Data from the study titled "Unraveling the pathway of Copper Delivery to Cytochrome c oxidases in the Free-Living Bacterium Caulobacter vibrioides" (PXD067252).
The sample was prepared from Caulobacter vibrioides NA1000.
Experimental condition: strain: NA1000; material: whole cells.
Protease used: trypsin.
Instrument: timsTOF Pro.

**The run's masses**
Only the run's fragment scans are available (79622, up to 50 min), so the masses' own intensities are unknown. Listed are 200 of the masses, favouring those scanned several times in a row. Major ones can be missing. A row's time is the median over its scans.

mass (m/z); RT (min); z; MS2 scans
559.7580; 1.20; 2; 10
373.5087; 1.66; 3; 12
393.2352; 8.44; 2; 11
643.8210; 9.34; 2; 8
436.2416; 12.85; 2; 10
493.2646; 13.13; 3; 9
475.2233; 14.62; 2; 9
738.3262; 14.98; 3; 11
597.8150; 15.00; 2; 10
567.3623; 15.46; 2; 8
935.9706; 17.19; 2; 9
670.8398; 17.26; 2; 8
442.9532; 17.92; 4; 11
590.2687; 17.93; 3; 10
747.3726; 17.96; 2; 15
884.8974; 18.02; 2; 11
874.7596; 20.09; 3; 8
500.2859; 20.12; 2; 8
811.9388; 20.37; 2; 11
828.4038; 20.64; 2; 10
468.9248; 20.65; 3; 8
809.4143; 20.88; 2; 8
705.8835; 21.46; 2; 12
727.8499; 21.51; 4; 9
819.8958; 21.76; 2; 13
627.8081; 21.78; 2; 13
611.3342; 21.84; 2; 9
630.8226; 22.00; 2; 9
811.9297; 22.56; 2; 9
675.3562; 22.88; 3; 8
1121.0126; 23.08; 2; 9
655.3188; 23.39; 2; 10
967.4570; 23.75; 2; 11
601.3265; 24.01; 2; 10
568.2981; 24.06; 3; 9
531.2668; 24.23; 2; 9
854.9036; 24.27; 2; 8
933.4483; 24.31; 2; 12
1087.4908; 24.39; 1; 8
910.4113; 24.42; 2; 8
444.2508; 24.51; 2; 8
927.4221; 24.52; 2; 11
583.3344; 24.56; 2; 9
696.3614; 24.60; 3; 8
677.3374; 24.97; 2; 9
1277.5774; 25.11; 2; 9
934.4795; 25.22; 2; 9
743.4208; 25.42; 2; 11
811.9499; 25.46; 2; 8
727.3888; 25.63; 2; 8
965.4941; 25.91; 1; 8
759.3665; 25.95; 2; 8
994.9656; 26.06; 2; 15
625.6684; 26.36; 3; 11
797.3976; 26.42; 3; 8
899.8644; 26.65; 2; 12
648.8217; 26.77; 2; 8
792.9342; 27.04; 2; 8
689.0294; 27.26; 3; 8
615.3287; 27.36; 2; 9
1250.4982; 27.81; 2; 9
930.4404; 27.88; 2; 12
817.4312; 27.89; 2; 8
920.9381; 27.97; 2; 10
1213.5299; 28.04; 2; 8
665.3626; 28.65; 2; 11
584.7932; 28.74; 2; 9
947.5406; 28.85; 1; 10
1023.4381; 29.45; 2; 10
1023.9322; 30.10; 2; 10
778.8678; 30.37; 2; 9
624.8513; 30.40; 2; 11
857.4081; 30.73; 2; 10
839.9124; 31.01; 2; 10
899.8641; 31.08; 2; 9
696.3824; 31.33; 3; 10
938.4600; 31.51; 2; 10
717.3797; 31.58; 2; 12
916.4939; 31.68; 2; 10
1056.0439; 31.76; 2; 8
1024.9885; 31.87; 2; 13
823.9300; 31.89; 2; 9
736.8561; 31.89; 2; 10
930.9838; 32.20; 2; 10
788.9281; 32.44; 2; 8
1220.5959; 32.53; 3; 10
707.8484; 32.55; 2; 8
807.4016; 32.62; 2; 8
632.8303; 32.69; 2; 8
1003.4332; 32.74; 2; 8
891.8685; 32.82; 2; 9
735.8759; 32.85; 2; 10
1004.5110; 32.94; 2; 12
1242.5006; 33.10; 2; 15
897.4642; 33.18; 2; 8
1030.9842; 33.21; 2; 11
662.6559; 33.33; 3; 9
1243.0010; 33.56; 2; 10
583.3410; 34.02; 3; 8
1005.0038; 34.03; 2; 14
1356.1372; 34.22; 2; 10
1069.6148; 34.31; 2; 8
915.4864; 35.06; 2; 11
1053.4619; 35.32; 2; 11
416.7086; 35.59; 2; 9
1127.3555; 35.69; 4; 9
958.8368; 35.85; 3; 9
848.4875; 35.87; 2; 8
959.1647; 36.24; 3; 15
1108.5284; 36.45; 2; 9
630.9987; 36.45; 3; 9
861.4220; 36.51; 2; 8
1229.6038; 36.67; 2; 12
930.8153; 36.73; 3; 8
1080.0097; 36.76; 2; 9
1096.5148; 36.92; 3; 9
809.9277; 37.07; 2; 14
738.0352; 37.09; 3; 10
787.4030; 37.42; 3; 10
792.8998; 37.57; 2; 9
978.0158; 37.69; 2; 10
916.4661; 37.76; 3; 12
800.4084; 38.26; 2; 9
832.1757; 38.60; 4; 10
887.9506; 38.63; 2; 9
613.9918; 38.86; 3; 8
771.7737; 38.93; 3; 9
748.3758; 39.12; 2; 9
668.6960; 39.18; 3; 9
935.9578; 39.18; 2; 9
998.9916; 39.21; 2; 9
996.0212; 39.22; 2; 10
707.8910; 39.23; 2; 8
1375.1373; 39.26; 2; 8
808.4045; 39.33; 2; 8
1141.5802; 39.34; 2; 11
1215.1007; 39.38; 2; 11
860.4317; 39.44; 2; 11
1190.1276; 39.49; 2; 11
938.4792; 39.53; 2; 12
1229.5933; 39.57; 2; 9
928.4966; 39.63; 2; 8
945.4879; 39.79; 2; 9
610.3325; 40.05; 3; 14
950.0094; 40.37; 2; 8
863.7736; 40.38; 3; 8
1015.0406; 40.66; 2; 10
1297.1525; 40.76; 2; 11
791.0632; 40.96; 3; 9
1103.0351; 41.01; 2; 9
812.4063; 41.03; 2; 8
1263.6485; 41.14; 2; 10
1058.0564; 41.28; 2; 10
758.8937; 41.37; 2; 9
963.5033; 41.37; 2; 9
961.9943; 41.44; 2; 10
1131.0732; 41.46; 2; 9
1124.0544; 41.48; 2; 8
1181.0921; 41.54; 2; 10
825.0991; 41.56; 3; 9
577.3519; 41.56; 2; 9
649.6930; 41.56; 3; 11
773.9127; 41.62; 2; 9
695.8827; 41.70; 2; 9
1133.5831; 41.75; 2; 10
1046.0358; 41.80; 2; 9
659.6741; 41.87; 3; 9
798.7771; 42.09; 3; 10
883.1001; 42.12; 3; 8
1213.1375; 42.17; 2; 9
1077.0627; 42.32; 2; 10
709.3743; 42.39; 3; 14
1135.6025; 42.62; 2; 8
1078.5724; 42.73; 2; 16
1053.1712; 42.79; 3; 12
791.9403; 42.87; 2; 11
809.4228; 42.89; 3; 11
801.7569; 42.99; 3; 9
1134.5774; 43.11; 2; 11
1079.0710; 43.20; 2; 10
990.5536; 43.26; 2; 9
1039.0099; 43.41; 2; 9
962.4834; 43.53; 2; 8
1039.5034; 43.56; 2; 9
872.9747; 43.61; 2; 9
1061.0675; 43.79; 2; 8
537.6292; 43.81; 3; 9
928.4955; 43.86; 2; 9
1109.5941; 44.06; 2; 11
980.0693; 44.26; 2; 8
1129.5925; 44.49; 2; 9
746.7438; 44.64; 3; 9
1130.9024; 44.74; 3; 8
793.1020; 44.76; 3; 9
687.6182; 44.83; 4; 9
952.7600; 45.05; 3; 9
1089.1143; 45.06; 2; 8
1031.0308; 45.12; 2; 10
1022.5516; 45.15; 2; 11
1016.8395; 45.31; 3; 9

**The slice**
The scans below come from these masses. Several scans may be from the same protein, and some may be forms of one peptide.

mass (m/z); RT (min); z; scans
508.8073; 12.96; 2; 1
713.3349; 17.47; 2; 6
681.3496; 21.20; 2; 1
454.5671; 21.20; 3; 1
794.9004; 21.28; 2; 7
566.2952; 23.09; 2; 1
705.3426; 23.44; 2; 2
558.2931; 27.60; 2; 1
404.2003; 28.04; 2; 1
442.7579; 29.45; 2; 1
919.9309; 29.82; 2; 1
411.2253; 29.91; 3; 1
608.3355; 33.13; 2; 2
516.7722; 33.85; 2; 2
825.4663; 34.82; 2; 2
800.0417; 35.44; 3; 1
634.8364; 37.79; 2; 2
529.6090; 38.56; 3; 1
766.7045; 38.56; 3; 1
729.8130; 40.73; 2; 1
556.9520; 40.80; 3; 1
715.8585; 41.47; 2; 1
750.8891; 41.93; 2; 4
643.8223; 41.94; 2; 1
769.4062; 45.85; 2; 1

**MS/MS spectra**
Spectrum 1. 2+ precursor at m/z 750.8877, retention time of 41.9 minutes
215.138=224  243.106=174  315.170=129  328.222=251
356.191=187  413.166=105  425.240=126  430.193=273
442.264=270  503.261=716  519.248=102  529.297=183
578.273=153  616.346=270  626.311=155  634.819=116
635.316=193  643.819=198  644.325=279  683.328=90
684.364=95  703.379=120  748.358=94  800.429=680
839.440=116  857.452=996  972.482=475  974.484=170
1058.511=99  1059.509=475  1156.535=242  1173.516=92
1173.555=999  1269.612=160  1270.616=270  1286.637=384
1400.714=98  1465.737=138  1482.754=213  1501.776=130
Marked peaks:
y11+	1173.555
y8+	857.452
y4+	503.261
y7+	800.429
y9+	972.482
y10+	1059.509
y12+	1286.637
b6+	644.325
internal LNSD	430.193
y5+	616.346
b4+	442.264
b3+	328.222
y11-NH3+	1156.535
b2+	215.138
y12++	643.819
y12-NH3++	635.316
y3+	356.191
b5+	529.297
y2+	243.106
y12-NH3+	1269.612
b6-H2O+	626.311
y11-H2O++	578.273
b4-NH3+	425.240
y6+	703.379
y12-H2O++	634.819
y8-H2O+	839.440
b7-H2O+	683.328
Best hit: TLLNSDGPSLFLSH
Confidence in the match: high
Runners-up: nothing close
Source protein: Universal stress protein family (CCNA_01519, A0A0H3C898)

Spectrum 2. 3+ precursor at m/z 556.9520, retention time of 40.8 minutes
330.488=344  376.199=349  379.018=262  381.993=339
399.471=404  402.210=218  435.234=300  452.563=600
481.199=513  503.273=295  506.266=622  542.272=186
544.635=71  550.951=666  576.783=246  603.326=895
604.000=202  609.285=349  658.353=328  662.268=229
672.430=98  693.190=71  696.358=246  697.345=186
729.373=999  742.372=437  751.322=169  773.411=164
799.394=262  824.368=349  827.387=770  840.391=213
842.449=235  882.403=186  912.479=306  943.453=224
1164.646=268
Marked peaks:
y7+	729.373
b8+	827.387
parent-H2O+++	550.951
b10++	506.266
y6+	658.353
a8+	799.394
b7+	696.358
y8+	842.449
b5+	542.272
Best hit: SFHGLPGMLADALPDK
Confidence in the match: fairly high
Runners-up: nothing close
Source protein: HipA-family phosphatidylinositol 3/4-kinase (CCNA_02858, A0A0H3CA56)

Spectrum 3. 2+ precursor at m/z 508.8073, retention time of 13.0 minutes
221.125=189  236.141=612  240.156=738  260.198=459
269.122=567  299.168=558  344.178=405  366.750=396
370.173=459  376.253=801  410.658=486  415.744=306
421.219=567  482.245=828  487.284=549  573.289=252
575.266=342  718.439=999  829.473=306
Marked peaks:
y6+	718.439
y3+	376.253
b3+	299.168
y4-NH3+	487.284
y7-NH3+	829.473
Best hit: LGQTIQKTK
Confidence in the match: fairly high
Runners-up: nothing close
Source protein: Uroporphyrinogen decarboxylase (hemE, B8GW41)

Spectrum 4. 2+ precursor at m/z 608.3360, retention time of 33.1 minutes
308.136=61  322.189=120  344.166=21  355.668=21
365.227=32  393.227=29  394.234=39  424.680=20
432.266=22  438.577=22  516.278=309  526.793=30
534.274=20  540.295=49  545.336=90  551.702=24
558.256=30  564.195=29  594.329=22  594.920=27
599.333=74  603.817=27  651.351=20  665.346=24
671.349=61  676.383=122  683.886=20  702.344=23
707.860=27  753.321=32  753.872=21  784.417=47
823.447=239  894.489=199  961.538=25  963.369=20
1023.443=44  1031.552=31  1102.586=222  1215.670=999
Marked peaks:
parent+	1215.670
y9++	516.278
y7+	823.447
y10+	1102.586
y8+	894.489
y6+	676.383
b3+	322.189
y5+	545.336
parent-H2O++	599.333
b5+	540.295
b7+	784.417
y9+	1031.552
b4+	393.227
Best hit: IAHAFMLTGVR
Confidence in the match: high
Runners-up: nothing close
Source protein: DNA polymerase III subunit gamma/tau (dnaX, A0A0H3C6E2)

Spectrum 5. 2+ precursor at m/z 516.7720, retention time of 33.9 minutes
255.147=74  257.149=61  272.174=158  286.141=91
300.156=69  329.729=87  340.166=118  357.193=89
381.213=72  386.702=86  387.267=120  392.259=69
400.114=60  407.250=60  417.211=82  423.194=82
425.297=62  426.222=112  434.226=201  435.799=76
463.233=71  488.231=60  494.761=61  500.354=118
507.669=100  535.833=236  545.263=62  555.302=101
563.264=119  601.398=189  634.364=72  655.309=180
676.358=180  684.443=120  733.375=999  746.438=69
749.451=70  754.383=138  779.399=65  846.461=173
Marked peaks:
y7+	733.375
y4+	434.226
y6+	676.358
y8+	846.461
a2+	272.174
y5+	563.264
b3+	357.193
internal GLE	300.156
y5-H2O+	545.263
Best hit: WLGLESEAK
Confidence in the match: high
Runners-up: nothing close
Source protein: Thioredoxin reductase (CCNA_02964, A0A0H3CAF0)

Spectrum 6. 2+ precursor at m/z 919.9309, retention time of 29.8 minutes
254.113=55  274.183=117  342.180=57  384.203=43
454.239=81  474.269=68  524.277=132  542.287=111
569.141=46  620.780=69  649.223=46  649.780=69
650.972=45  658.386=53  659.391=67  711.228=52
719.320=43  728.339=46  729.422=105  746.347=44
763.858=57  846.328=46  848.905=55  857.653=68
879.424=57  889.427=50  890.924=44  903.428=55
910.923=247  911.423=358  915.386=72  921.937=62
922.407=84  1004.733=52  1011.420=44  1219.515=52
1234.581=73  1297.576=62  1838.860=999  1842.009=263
Marked peaks:
parent+	1838.860
parent-NH3++	911.423
parent-H2O++	910.923
b6-H2O+	524.277
y2+	274.183
b6+	542.287
y7+	729.422
b5-NH3+	454.239
y11++	620.780
y4+	474.269
y12+	1297.576
y6+	658.386
b8-H2O+	728.339
b8+	746.347
Best hit: QAVTAAGM[+15.9949]GC[+57.0215]M[+15.9949]AALEAVR
Confidence in the match: fairly high
Runners-up: nothing close
Source protein: Thioredoxin reductase (CCNA_02964, A0A0H3CAF0)

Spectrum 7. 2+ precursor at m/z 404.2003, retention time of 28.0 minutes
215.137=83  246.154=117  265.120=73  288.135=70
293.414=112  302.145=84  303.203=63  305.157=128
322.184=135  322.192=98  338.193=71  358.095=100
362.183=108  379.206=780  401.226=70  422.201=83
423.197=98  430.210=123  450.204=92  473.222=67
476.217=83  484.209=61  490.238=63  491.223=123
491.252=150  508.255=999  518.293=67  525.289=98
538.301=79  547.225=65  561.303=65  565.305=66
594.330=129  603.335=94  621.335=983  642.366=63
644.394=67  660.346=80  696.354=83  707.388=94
Marked peaks:
y4+	508.255
y5+	621.335
y3+	379.206
y2+	322.184
y2-NH3+	305.157
y4-NH3+	491.223
y3-NH3+	362.183
y5-H2O+	603.335
y4-H2O+	490.238
Best hit: DALEGFR
Confidence in the match: fairly high
Runners-up: nothing close
Source protein: DNA polymerase III subunit gamma/tau (dnaX, A0A0H3C6E2)

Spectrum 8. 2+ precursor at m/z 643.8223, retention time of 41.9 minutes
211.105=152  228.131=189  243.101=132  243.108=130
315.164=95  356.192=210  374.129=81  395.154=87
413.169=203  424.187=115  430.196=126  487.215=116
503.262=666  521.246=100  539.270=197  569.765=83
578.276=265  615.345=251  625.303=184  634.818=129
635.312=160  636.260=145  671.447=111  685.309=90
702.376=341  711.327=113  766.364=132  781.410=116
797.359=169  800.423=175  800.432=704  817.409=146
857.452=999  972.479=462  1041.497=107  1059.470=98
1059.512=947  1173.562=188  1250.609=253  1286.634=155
Against scan 1, the neutral mass is about 214.13 Da lighter. The peaks in common include scan 1's y2+, y3+, y4+, y7+, y8+, y9+, y10+ and y11+. Moved by the same mass: scan 1's b4+ to 228.131 (b2+ here), b5+ to 315.164 (b3+ here), b6+ to 430.196 (b4+ here).
Marked peaks:
y8+	857.452
y10+	1059.512
y7+	800.432
y4+	503.262
y9+	972.479
y11-H2O++	578.276
y3+	356.192
b4-NH3+	413.169
b2+	228.131
y11+	1173.562
parent-NH3++	635.312
parent+	1286.634
b2-NH3+	211.105
b8-H2O+	766.364
y2+	243.108
parent-H2O++	634.818
b4+	430.196
b5+	487.215
y10-H2O+	1041.497
y10-H2O++	521.246
b3+	315.164
internal NSDG	374.129
Best hit: LNSDGPSLFLSH
Confidence in the match: high
Runners-up: nothing close
Source protein: Universal stress protein family (CCNA_01519, A0A0H3C898)

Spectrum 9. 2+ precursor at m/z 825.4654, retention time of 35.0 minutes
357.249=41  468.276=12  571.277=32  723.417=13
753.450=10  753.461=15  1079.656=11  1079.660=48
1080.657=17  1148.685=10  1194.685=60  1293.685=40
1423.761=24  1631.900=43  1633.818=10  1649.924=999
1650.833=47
Marked peaks: none
Best hit: no peptide assigned

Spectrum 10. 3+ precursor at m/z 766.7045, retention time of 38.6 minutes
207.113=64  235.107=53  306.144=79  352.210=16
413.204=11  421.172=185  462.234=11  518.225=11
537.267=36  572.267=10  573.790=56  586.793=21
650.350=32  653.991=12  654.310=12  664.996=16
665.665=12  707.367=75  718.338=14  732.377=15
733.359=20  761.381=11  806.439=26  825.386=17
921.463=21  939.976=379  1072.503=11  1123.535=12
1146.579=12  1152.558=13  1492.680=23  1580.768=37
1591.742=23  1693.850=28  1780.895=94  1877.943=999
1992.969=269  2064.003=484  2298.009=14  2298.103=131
Marked peaks:
y18+	1877.943
y20+	2064.003
y19+	1992.969
b4+	421.172
parent+	2298.103
y17+	1780.895
b3+	306.144
y7+	707.367
a2+	207.113
y12++	573.790
b2+	235.107
y15+	1580.768
y5+	537.267
y6+	650.350
y16+	1693.850
y8+	806.439
b15+	1591.742
b14+	1492.680
y9+	921.463
y19+++	664.996
b7+	718.338
y12+	1146.579
b5+	518.225
internal DPSL	413.204
y4-H2O+	462.234
Best hit: SFADPSLDRYPGADVGIGEFGK
Confidence in the match: high
Runners-up: nothing close
Source protein: UDP-2,3-diacylglucosamine pyrophosphatase LpxI (lpxI, Q9A716)

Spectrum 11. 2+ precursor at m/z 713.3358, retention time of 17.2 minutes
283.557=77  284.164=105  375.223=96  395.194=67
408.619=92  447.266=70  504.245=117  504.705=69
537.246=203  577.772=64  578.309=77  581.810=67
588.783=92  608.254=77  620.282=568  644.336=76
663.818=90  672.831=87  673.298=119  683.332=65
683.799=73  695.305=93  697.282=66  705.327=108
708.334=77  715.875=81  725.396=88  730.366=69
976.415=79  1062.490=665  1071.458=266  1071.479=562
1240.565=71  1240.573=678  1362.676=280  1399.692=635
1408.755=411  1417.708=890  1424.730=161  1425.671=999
Marked peaks:
parent+	1425.671
y11++	620.282
y9+	1071.479
b3+	284.164
y3+	375.223
y6+	708.334
Best hit: VSPAPEHM[+15.9949]ADIDK
Confidence in the match: fairly high
Runners-up: nothing close
Source protein: UDP-2,3-diacylglucosamine pyrophosphatase LpxI (lpxI, Q9A716)

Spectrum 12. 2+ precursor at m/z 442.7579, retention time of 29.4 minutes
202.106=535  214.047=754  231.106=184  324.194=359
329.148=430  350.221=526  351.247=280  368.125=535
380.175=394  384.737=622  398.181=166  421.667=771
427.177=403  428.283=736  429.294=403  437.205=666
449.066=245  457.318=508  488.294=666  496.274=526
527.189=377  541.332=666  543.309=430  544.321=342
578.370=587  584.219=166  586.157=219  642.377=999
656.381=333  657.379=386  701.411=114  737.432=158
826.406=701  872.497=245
Marked peaks: none
Best hit: none found

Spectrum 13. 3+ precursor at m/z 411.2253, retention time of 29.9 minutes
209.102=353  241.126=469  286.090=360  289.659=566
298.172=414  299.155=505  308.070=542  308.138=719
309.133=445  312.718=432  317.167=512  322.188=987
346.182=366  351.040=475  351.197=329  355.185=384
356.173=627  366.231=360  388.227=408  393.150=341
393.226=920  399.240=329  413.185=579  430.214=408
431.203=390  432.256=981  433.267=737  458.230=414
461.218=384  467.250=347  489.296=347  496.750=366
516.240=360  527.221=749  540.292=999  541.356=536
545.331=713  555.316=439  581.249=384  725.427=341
Relative to scan 4, the neutral mass is about 16.00 Da heavier. Recurring here: scan 4's b3+, b4+, b5+ and y5+.
Marked peaks:
b5+	540.292
b3+	322.188
y4+	432.256
b4+	393.226
y5+	545.331
internal HAF	356.173
Best hit: IAHAFM[+15.9949]LTGVR
Confidence in the match: high
Runners-up: nothing close
Source protein: DNA polymerase III subunit gamma/tau (dnaX, A0A0H3C6E2)

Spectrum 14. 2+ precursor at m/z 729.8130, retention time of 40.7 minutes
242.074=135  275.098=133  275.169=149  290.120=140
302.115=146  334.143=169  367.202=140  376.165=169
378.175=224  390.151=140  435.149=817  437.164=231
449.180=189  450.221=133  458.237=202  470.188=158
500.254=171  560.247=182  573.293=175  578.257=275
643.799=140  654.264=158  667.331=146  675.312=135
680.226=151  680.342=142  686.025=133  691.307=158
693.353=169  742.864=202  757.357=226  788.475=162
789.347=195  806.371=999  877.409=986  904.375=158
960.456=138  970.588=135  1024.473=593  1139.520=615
Marked peaks:
y7+	806.371
y8+	877.409
b4+	435.149
y10+	1139.520
y9+	1024.473
y5+	578.257
y3+	378.175
y7-NH3+	789.347
y5-H2O+	560.247
b3-H2O+	302.115
y11++	643.799
Best hit: DGFDFADLEAC[+57.0215]AK
Confidence in the match: high
Runners-up: nothing close
Source protein: HipA-family phosphatidylinositol 3/4-kinase (CCNA_02858, A0A0H3CA56)

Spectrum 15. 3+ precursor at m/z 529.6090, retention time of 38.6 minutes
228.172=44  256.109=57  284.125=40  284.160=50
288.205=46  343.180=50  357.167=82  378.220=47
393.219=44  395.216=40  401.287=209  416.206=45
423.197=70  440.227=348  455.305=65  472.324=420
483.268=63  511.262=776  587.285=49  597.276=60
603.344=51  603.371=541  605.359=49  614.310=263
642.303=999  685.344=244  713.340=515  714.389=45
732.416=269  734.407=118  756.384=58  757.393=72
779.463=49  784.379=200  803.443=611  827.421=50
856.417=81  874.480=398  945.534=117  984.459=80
Marked peaks:
b6+	642.303
b5+	511.262
y7+	803.443
y5+	603.371
b7+	713.340
y4+	472.324
y8+	874.480
b4+	440.227
y6+	732.416
a6+	614.310
a7+	685.344
y3+	401.287
b8+	784.379
y9+	945.534
b7++	357.167
b10+	984.459
b4-NH3+	423.197
y4-NH3+	455.305
a5+	483.268
a8+	756.384
y2+	288.205
y6-H2O+	714.389
y7-H2O++	393.219
internal APD	284.125
Best hit: RAPDAMAAAEMALIR
Confidence in the match: high
Runners-up: nothing close
Source protein: DNA polymerase III subunit gamma/tau (dnaX, A0A0H3C6E2)

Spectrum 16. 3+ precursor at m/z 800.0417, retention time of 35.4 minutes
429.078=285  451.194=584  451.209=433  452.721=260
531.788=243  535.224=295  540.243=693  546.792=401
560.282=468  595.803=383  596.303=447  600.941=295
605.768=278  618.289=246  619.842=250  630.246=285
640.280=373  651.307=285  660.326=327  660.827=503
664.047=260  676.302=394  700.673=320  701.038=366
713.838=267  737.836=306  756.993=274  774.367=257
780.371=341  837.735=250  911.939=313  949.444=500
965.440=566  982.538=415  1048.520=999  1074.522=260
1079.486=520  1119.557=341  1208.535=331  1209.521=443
Marked peaks:
b9+	1048.520
y11++	540.243
y3+	451.194
y9+	965.440
y11+	1079.486
b12++ 13C	660.827
b8+	949.444
b10++	560.282
b11++ 13C	596.303
b11++	595.803
y13++	640.280
y6+	780.371
b10+	1119.557
y12+	1208.535
b12++	660.326
b5-H2O+	535.224
y5+	651.307
b16++	774.367
Best hit: EHTGQPWLVAAEGGGGAESLM[+15.9949]ER
Confidence in the match: fairly high
Runners-up: nothing close
Source protein: DNA polymerase III subunit gamma/tau (dnaX, A0A0H3C6E2)

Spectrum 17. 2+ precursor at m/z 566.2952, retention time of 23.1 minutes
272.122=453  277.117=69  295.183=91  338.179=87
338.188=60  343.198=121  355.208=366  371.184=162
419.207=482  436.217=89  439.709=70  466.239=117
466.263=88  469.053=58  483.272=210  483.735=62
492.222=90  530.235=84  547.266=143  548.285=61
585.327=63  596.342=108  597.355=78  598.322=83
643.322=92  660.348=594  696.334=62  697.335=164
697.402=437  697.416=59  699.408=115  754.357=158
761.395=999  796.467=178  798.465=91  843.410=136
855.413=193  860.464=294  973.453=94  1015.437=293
Marked peaks:
y6+	761.395
y5+	660.348
y3+	419.207
b3+	272.122
y6-CH4SO+	697.402
y3-CH4SO+	355.208
y7+	860.464
y7-CH4SO+	796.467
y4+	547.266
internal TLQ	343.198
y5-NH3+	643.322
y4-NH3+	530.235
b6+	585.327
Best hit: AAEVTLQPM[+15.9949]R
Confidence in the match: high
Runners-up: nothing close
Source protein: Uroporphyrinogen decarboxylase (hemE, B8GW41)

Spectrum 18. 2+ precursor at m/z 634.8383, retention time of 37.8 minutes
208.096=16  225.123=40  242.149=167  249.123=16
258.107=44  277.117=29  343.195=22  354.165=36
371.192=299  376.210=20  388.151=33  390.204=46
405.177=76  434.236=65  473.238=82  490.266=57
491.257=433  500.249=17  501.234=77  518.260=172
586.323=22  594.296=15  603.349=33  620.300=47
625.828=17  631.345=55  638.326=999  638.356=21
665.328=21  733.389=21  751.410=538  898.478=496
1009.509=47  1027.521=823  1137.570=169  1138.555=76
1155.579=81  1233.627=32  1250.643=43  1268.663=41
Marked peaks:
y6+	638.326
y9+	1027.521
y7+	751.410
y8+	898.478
y5+	491.257
b3+	371.192
b4+	518.260
y10-H2O+	1137.570
b2+	242.149
y10+	1155.579
b4-NH3+	501.234
internal QEF	405.177
y10-NH3+	1138.555
y4+	434.236
a4+	490.266
b5+	631.345
y9-H2O+	1009.509
internal EFI	390.204
internal QE	258.107
parent+	1268.663
b2-NH3+	225.123
b3-NH3+	354.165
a5+	603.349
internal EF	277.117
a3+	343.195
y7++	376.210
parent-H2O++	625.828
b4-H2O+	500.249
internal EF-CO	249.123
Best hit: LQEFIFGGTTR
Confidence in the match: high
Runners-up: nothing close
Source protein: Universal stress protein family (CCNA_01519, A0A0H3C898)

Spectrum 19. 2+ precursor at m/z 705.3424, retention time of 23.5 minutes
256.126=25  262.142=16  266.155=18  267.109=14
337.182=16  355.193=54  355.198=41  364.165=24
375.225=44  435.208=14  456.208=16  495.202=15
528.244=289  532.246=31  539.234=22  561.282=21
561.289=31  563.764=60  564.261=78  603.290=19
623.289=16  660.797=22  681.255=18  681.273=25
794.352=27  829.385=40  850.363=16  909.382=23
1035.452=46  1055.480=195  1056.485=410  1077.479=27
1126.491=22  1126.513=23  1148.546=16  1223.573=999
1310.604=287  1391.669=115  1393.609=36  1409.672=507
Marked peaks:
y11+	1223.573
parent+	1409.672
y9++	528.244
y12+	1310.604
y9+	1055.480
y10++ 13C	564.261
y10++	563.764
b10+	1035.452
y3+	375.225
b4+	355.198
y7+	829.385
y5+	561.289
internal PEH	364.165
y10+	1126.513
y11-H2O++	603.290
b3-H2O+	266.155
b4-H2O+	337.182
b12-H2O++	623.289
y2+	262.142
b11+	1148.546
internal PEHM	495.202
internal EH	267.109
Best hit: VSPAPEHMADIDK
Confidence in the match: high
Runners-up: nothing close
Source protein: UDP-2,3-diacylglucosamine pyrophosphatase LpxI (lpxI, Q9A716)

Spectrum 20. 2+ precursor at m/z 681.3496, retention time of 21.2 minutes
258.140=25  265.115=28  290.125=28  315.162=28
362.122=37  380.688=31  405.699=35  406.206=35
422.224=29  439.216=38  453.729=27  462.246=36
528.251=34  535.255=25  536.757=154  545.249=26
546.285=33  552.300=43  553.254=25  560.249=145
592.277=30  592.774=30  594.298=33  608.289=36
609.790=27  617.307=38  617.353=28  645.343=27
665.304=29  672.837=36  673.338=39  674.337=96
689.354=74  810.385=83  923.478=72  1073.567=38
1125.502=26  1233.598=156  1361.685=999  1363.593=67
Marked peaks:
parent+	1361.685
y10+	1233.598
b5+	560.249
b7+	810.385
y5+	689.354
b8+	923.478
y4+	552.300
b6+	673.338
y3+	439.216
y10++	617.307
y9+	1073.567
parent-NH3++	672.837
b8++	462.246
b10++	608.289
b7++	405.699
b8-NH3++	453.729
y2-H2O+	258.140
b9-NH3++	535.255
Best hit: KC[+57.0215]EAAIHLYEK
Confidence in the match: high
Runners-up: nothing close
Source protein: MarR-family HTH transcriptional regulator / N-acyltransferase (CCNA_03989, A0A0H3J4B5)

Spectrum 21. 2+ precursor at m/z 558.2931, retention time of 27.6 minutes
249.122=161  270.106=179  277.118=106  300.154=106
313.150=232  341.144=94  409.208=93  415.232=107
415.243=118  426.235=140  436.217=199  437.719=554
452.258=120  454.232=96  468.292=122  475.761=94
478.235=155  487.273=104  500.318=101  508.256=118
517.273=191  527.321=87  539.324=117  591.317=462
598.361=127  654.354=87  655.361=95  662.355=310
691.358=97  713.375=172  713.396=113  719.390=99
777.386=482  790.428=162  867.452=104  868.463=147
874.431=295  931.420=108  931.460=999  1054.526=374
Marked peaks:
y9+	931.460
y8++	437.719
y7+	777.386
y5+	591.317
y6+	662.355
y8+	874.431
b5-H2O+	436.217
y4+	478.235
a5+	426.235
y6-CH4SO+	598.361
internal DAL	300.154
b5+	454.232
internal GPDA	341.144
y5-CH4SO+	527.321
Best hit: ALGPDALSM[+15.9949]PK
Confidence in the match: high
Runners-up: nothing close
Source protein: DNA polymerase III subunit gamma/tau (dnaX, A0A0H3C6E2)

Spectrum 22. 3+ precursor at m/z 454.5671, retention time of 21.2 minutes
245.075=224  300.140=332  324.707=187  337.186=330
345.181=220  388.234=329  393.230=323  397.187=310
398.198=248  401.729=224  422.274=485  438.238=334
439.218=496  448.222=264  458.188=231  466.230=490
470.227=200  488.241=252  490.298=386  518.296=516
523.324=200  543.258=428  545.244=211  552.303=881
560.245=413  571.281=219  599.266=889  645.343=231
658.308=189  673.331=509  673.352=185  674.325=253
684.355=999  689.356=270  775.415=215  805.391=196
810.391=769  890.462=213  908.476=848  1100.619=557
Same neutral mass as scan 20, at another charge and at about the same time. Shared peaks include that scan's b5+, b6+, b7+, y3+, y4+ and y5+.
Marked peaks:
y4+	552.303
b7+	810.391
b6+	673.331
y3+	439.218
internal HLYE	543.258
b5+	560.245
b7-NH3++	397.187
y5+	689.356
y6++	401.729
y5++	345.181
Best hit: KC[+57.0215]EAAIHLYEK
Confidence in the match: fairly high
Runners-up: nothing close
Source protein: MarR-family HTH transcriptional regulator / N-acyltransferase (CCNA_03989, A0A0H3J4B5)

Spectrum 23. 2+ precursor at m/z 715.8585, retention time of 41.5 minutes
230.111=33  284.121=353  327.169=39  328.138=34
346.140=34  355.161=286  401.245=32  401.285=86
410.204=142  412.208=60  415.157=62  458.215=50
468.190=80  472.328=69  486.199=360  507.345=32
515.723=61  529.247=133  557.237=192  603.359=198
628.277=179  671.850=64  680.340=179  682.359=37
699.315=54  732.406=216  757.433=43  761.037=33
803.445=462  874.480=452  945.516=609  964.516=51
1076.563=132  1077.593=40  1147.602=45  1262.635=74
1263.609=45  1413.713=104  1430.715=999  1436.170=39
Compared with scan 15, this peptide measures about 156.10 Da lighter. Shared peaks include that scan's y3+, y4+, y5+, y6+, y7+, y8+ and y9+. Shifted by that mass: that scan's b4+ to 284.121 (b3+ here), b5+ to 355.161 (b4+ here), b6+ to 486.199 (b5+ here), b7+ to 557.237 (b6+ here), b8+ to 628.277 (b7+ here).
Marked peaks:
parent+	1430.715
y9+	945.516
y7+	803.445
y8+	874.480
b5+	486.199
b3+	284.121
b4+	355.161
y6+	732.406
y5+	603.359
b6+	557.237
b7+	628.277
y13++	680.340
a6+	529.247
y10+	1076.563
y3+	401.285
b5-H2O+	468.190
y12+	1262.635
y4+	472.328
b8+	699.315
y11+	1147.602
Best hit: APDAMAAAEMALIR
Confidence in the match: high
Runners-up: nothing close
Source protein: DNA polymerase III subunit gamma/tau (dnaX, A0A0H3C6E2)

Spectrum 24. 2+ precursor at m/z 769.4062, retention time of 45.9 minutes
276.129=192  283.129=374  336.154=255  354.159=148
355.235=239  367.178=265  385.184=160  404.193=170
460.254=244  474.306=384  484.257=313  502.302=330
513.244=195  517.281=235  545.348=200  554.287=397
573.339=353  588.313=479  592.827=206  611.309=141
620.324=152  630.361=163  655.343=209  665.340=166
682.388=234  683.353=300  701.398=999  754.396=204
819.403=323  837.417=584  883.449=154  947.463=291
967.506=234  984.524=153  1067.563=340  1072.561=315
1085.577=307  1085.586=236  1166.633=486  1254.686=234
Marked peaks:
b8+	701.398
y7+	837.417
b12-H2O+	1166.633
y5+	554.287
a5+	474.306
y2+	283.129
b6+	573.339
b11-H2O+	1067.563
b5+	502.302
y7-H2O+	819.403
internal PWTV	484.257
b11+	1085.577
y9-H2O+	947.463
y3-H2O+	336.154
b4+	355.235
a6+	545.348
b7+	630.361
b10+	984.524
Best hit: ALIGFAGAPWTVATY
Confidence in the match: high
Runners-up: nothing close
Source protein: Uroporphyrinogen decarboxylase (hemE, B8GW41)

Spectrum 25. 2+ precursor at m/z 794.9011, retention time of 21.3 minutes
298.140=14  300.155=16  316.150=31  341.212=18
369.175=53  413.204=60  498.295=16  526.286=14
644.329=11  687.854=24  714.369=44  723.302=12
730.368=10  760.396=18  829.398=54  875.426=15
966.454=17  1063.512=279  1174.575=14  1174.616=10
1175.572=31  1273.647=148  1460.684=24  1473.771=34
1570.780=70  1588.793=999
Marked peaks: none
Best hit: unassigned

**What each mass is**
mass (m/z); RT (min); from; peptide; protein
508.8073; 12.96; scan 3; LGQTIQKTK; hemE
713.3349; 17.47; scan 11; VSPAPEHM[+15.9949]ADIDK; lpxI
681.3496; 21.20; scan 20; KC[+57.0215]EAAIHLYEK; MarR-family HTH transcriptional regulator / N-acyltransferase (A0A0H3J4B5)
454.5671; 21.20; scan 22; KC[+57.0215]EAAIHLYEK; MarR-family HTH transcriptional regulator / N-acyltransferase (A0A0H3J4B5)
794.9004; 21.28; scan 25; unknown; -
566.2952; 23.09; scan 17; AAEVTLQPM[+15.9949]R; hemE
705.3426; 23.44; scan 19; VSPAPEHMADIDK; lpxI
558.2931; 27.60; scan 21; ALGPDALSM[+15.9949]PK; dnaX
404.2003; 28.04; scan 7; DALEGFR; dnaX
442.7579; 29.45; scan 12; unknown; -
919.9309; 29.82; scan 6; QAVTAAGM[+15.9949]GC[+57.0215]M[+15.9949]AALEAVR; Thioredoxin reductase (A0A0H3CAF0)
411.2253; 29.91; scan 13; IAHAFM[+15.9949]LTGVR; dnaX
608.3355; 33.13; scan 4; IAHAFMLTGVR; dnaX
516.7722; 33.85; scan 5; WLGLESEAK; Thioredoxin reductase (A0A0H3CAF0)
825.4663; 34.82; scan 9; unknown; -
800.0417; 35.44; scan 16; EHTGQPWLVAAEGGGGAESLM[+15.9949]ER; dnaX
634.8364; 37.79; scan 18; LQEFIFGGTTR; Universal stress protein family (A0A0H3C898)
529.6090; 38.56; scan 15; RAPDAMAAAEMALIR; dnaX
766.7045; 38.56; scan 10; SFADPSLDRYPGADVGIGEFGK; lpxI
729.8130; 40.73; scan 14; DGFDFADLEAC[+57.0215]AK; HipA-family phosphatidylinositol 3/4-kinase (A0A0H3CA56)
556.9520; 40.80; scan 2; SFHGLPGMLADALPDK; HipA-family phosphatidylinositol 3/4-kinase (A0A0H3CA56)
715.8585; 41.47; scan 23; APDAMAAAEMALIR; dnaX
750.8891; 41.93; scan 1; TLLNSDGPSLFLSH; Universal stress protein family (A0A0H3C898)
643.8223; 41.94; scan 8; LNSDGPSLFLSH; Universal stress protein family (A0A0H3C898)
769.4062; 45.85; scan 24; ALIGFAGAPWTVATY; hemE

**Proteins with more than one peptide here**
- Scans 1, 8 and 18: 3 peptides of Universal stress protein family (CCNA_01519, A0A0H3C898). These scans cover residues 246-270 of its 270 residues.
- Scans 2 and 14: 2 peptides of HipA-family phosphatidylinositol 3/4-kinase (CCNA_02858, A0A0H3CA56). These scans cover residues 62-77 and 373-385 of its 435 residues.
- Scans 3, 17 and 24: 3 peptides of Uroporphyrinogen decarboxylase (hemE, B8GW41). These scans cover residues 61-70, 143-157 and 278-286 of its 351 residues.
- Scans 4, 7, 13, 15, 16, 21 and 23: 6 peptides of DNA polymerase III subunit gamma/tau (dnaX, A0A0H3C6E2). These scans cover residues 90-100, 322-328, 356-366, 400-414 and 535-557 of its 608 residues.
- Scans 5 and 6: 2 peptides of Thioredoxin reductase (CCNA_02964, A0A0H3CAF0). These scans cover residues 122-130 and 293-310 of its 335 residues.
- Scans 10, 11 and 19: 2 peptides of UDP-2,3-diacylglucosamine pyrophosphatase LpxI (lpxI, Q9A716). These scans cover residues 35-56 and 142-154 of its 280 residues.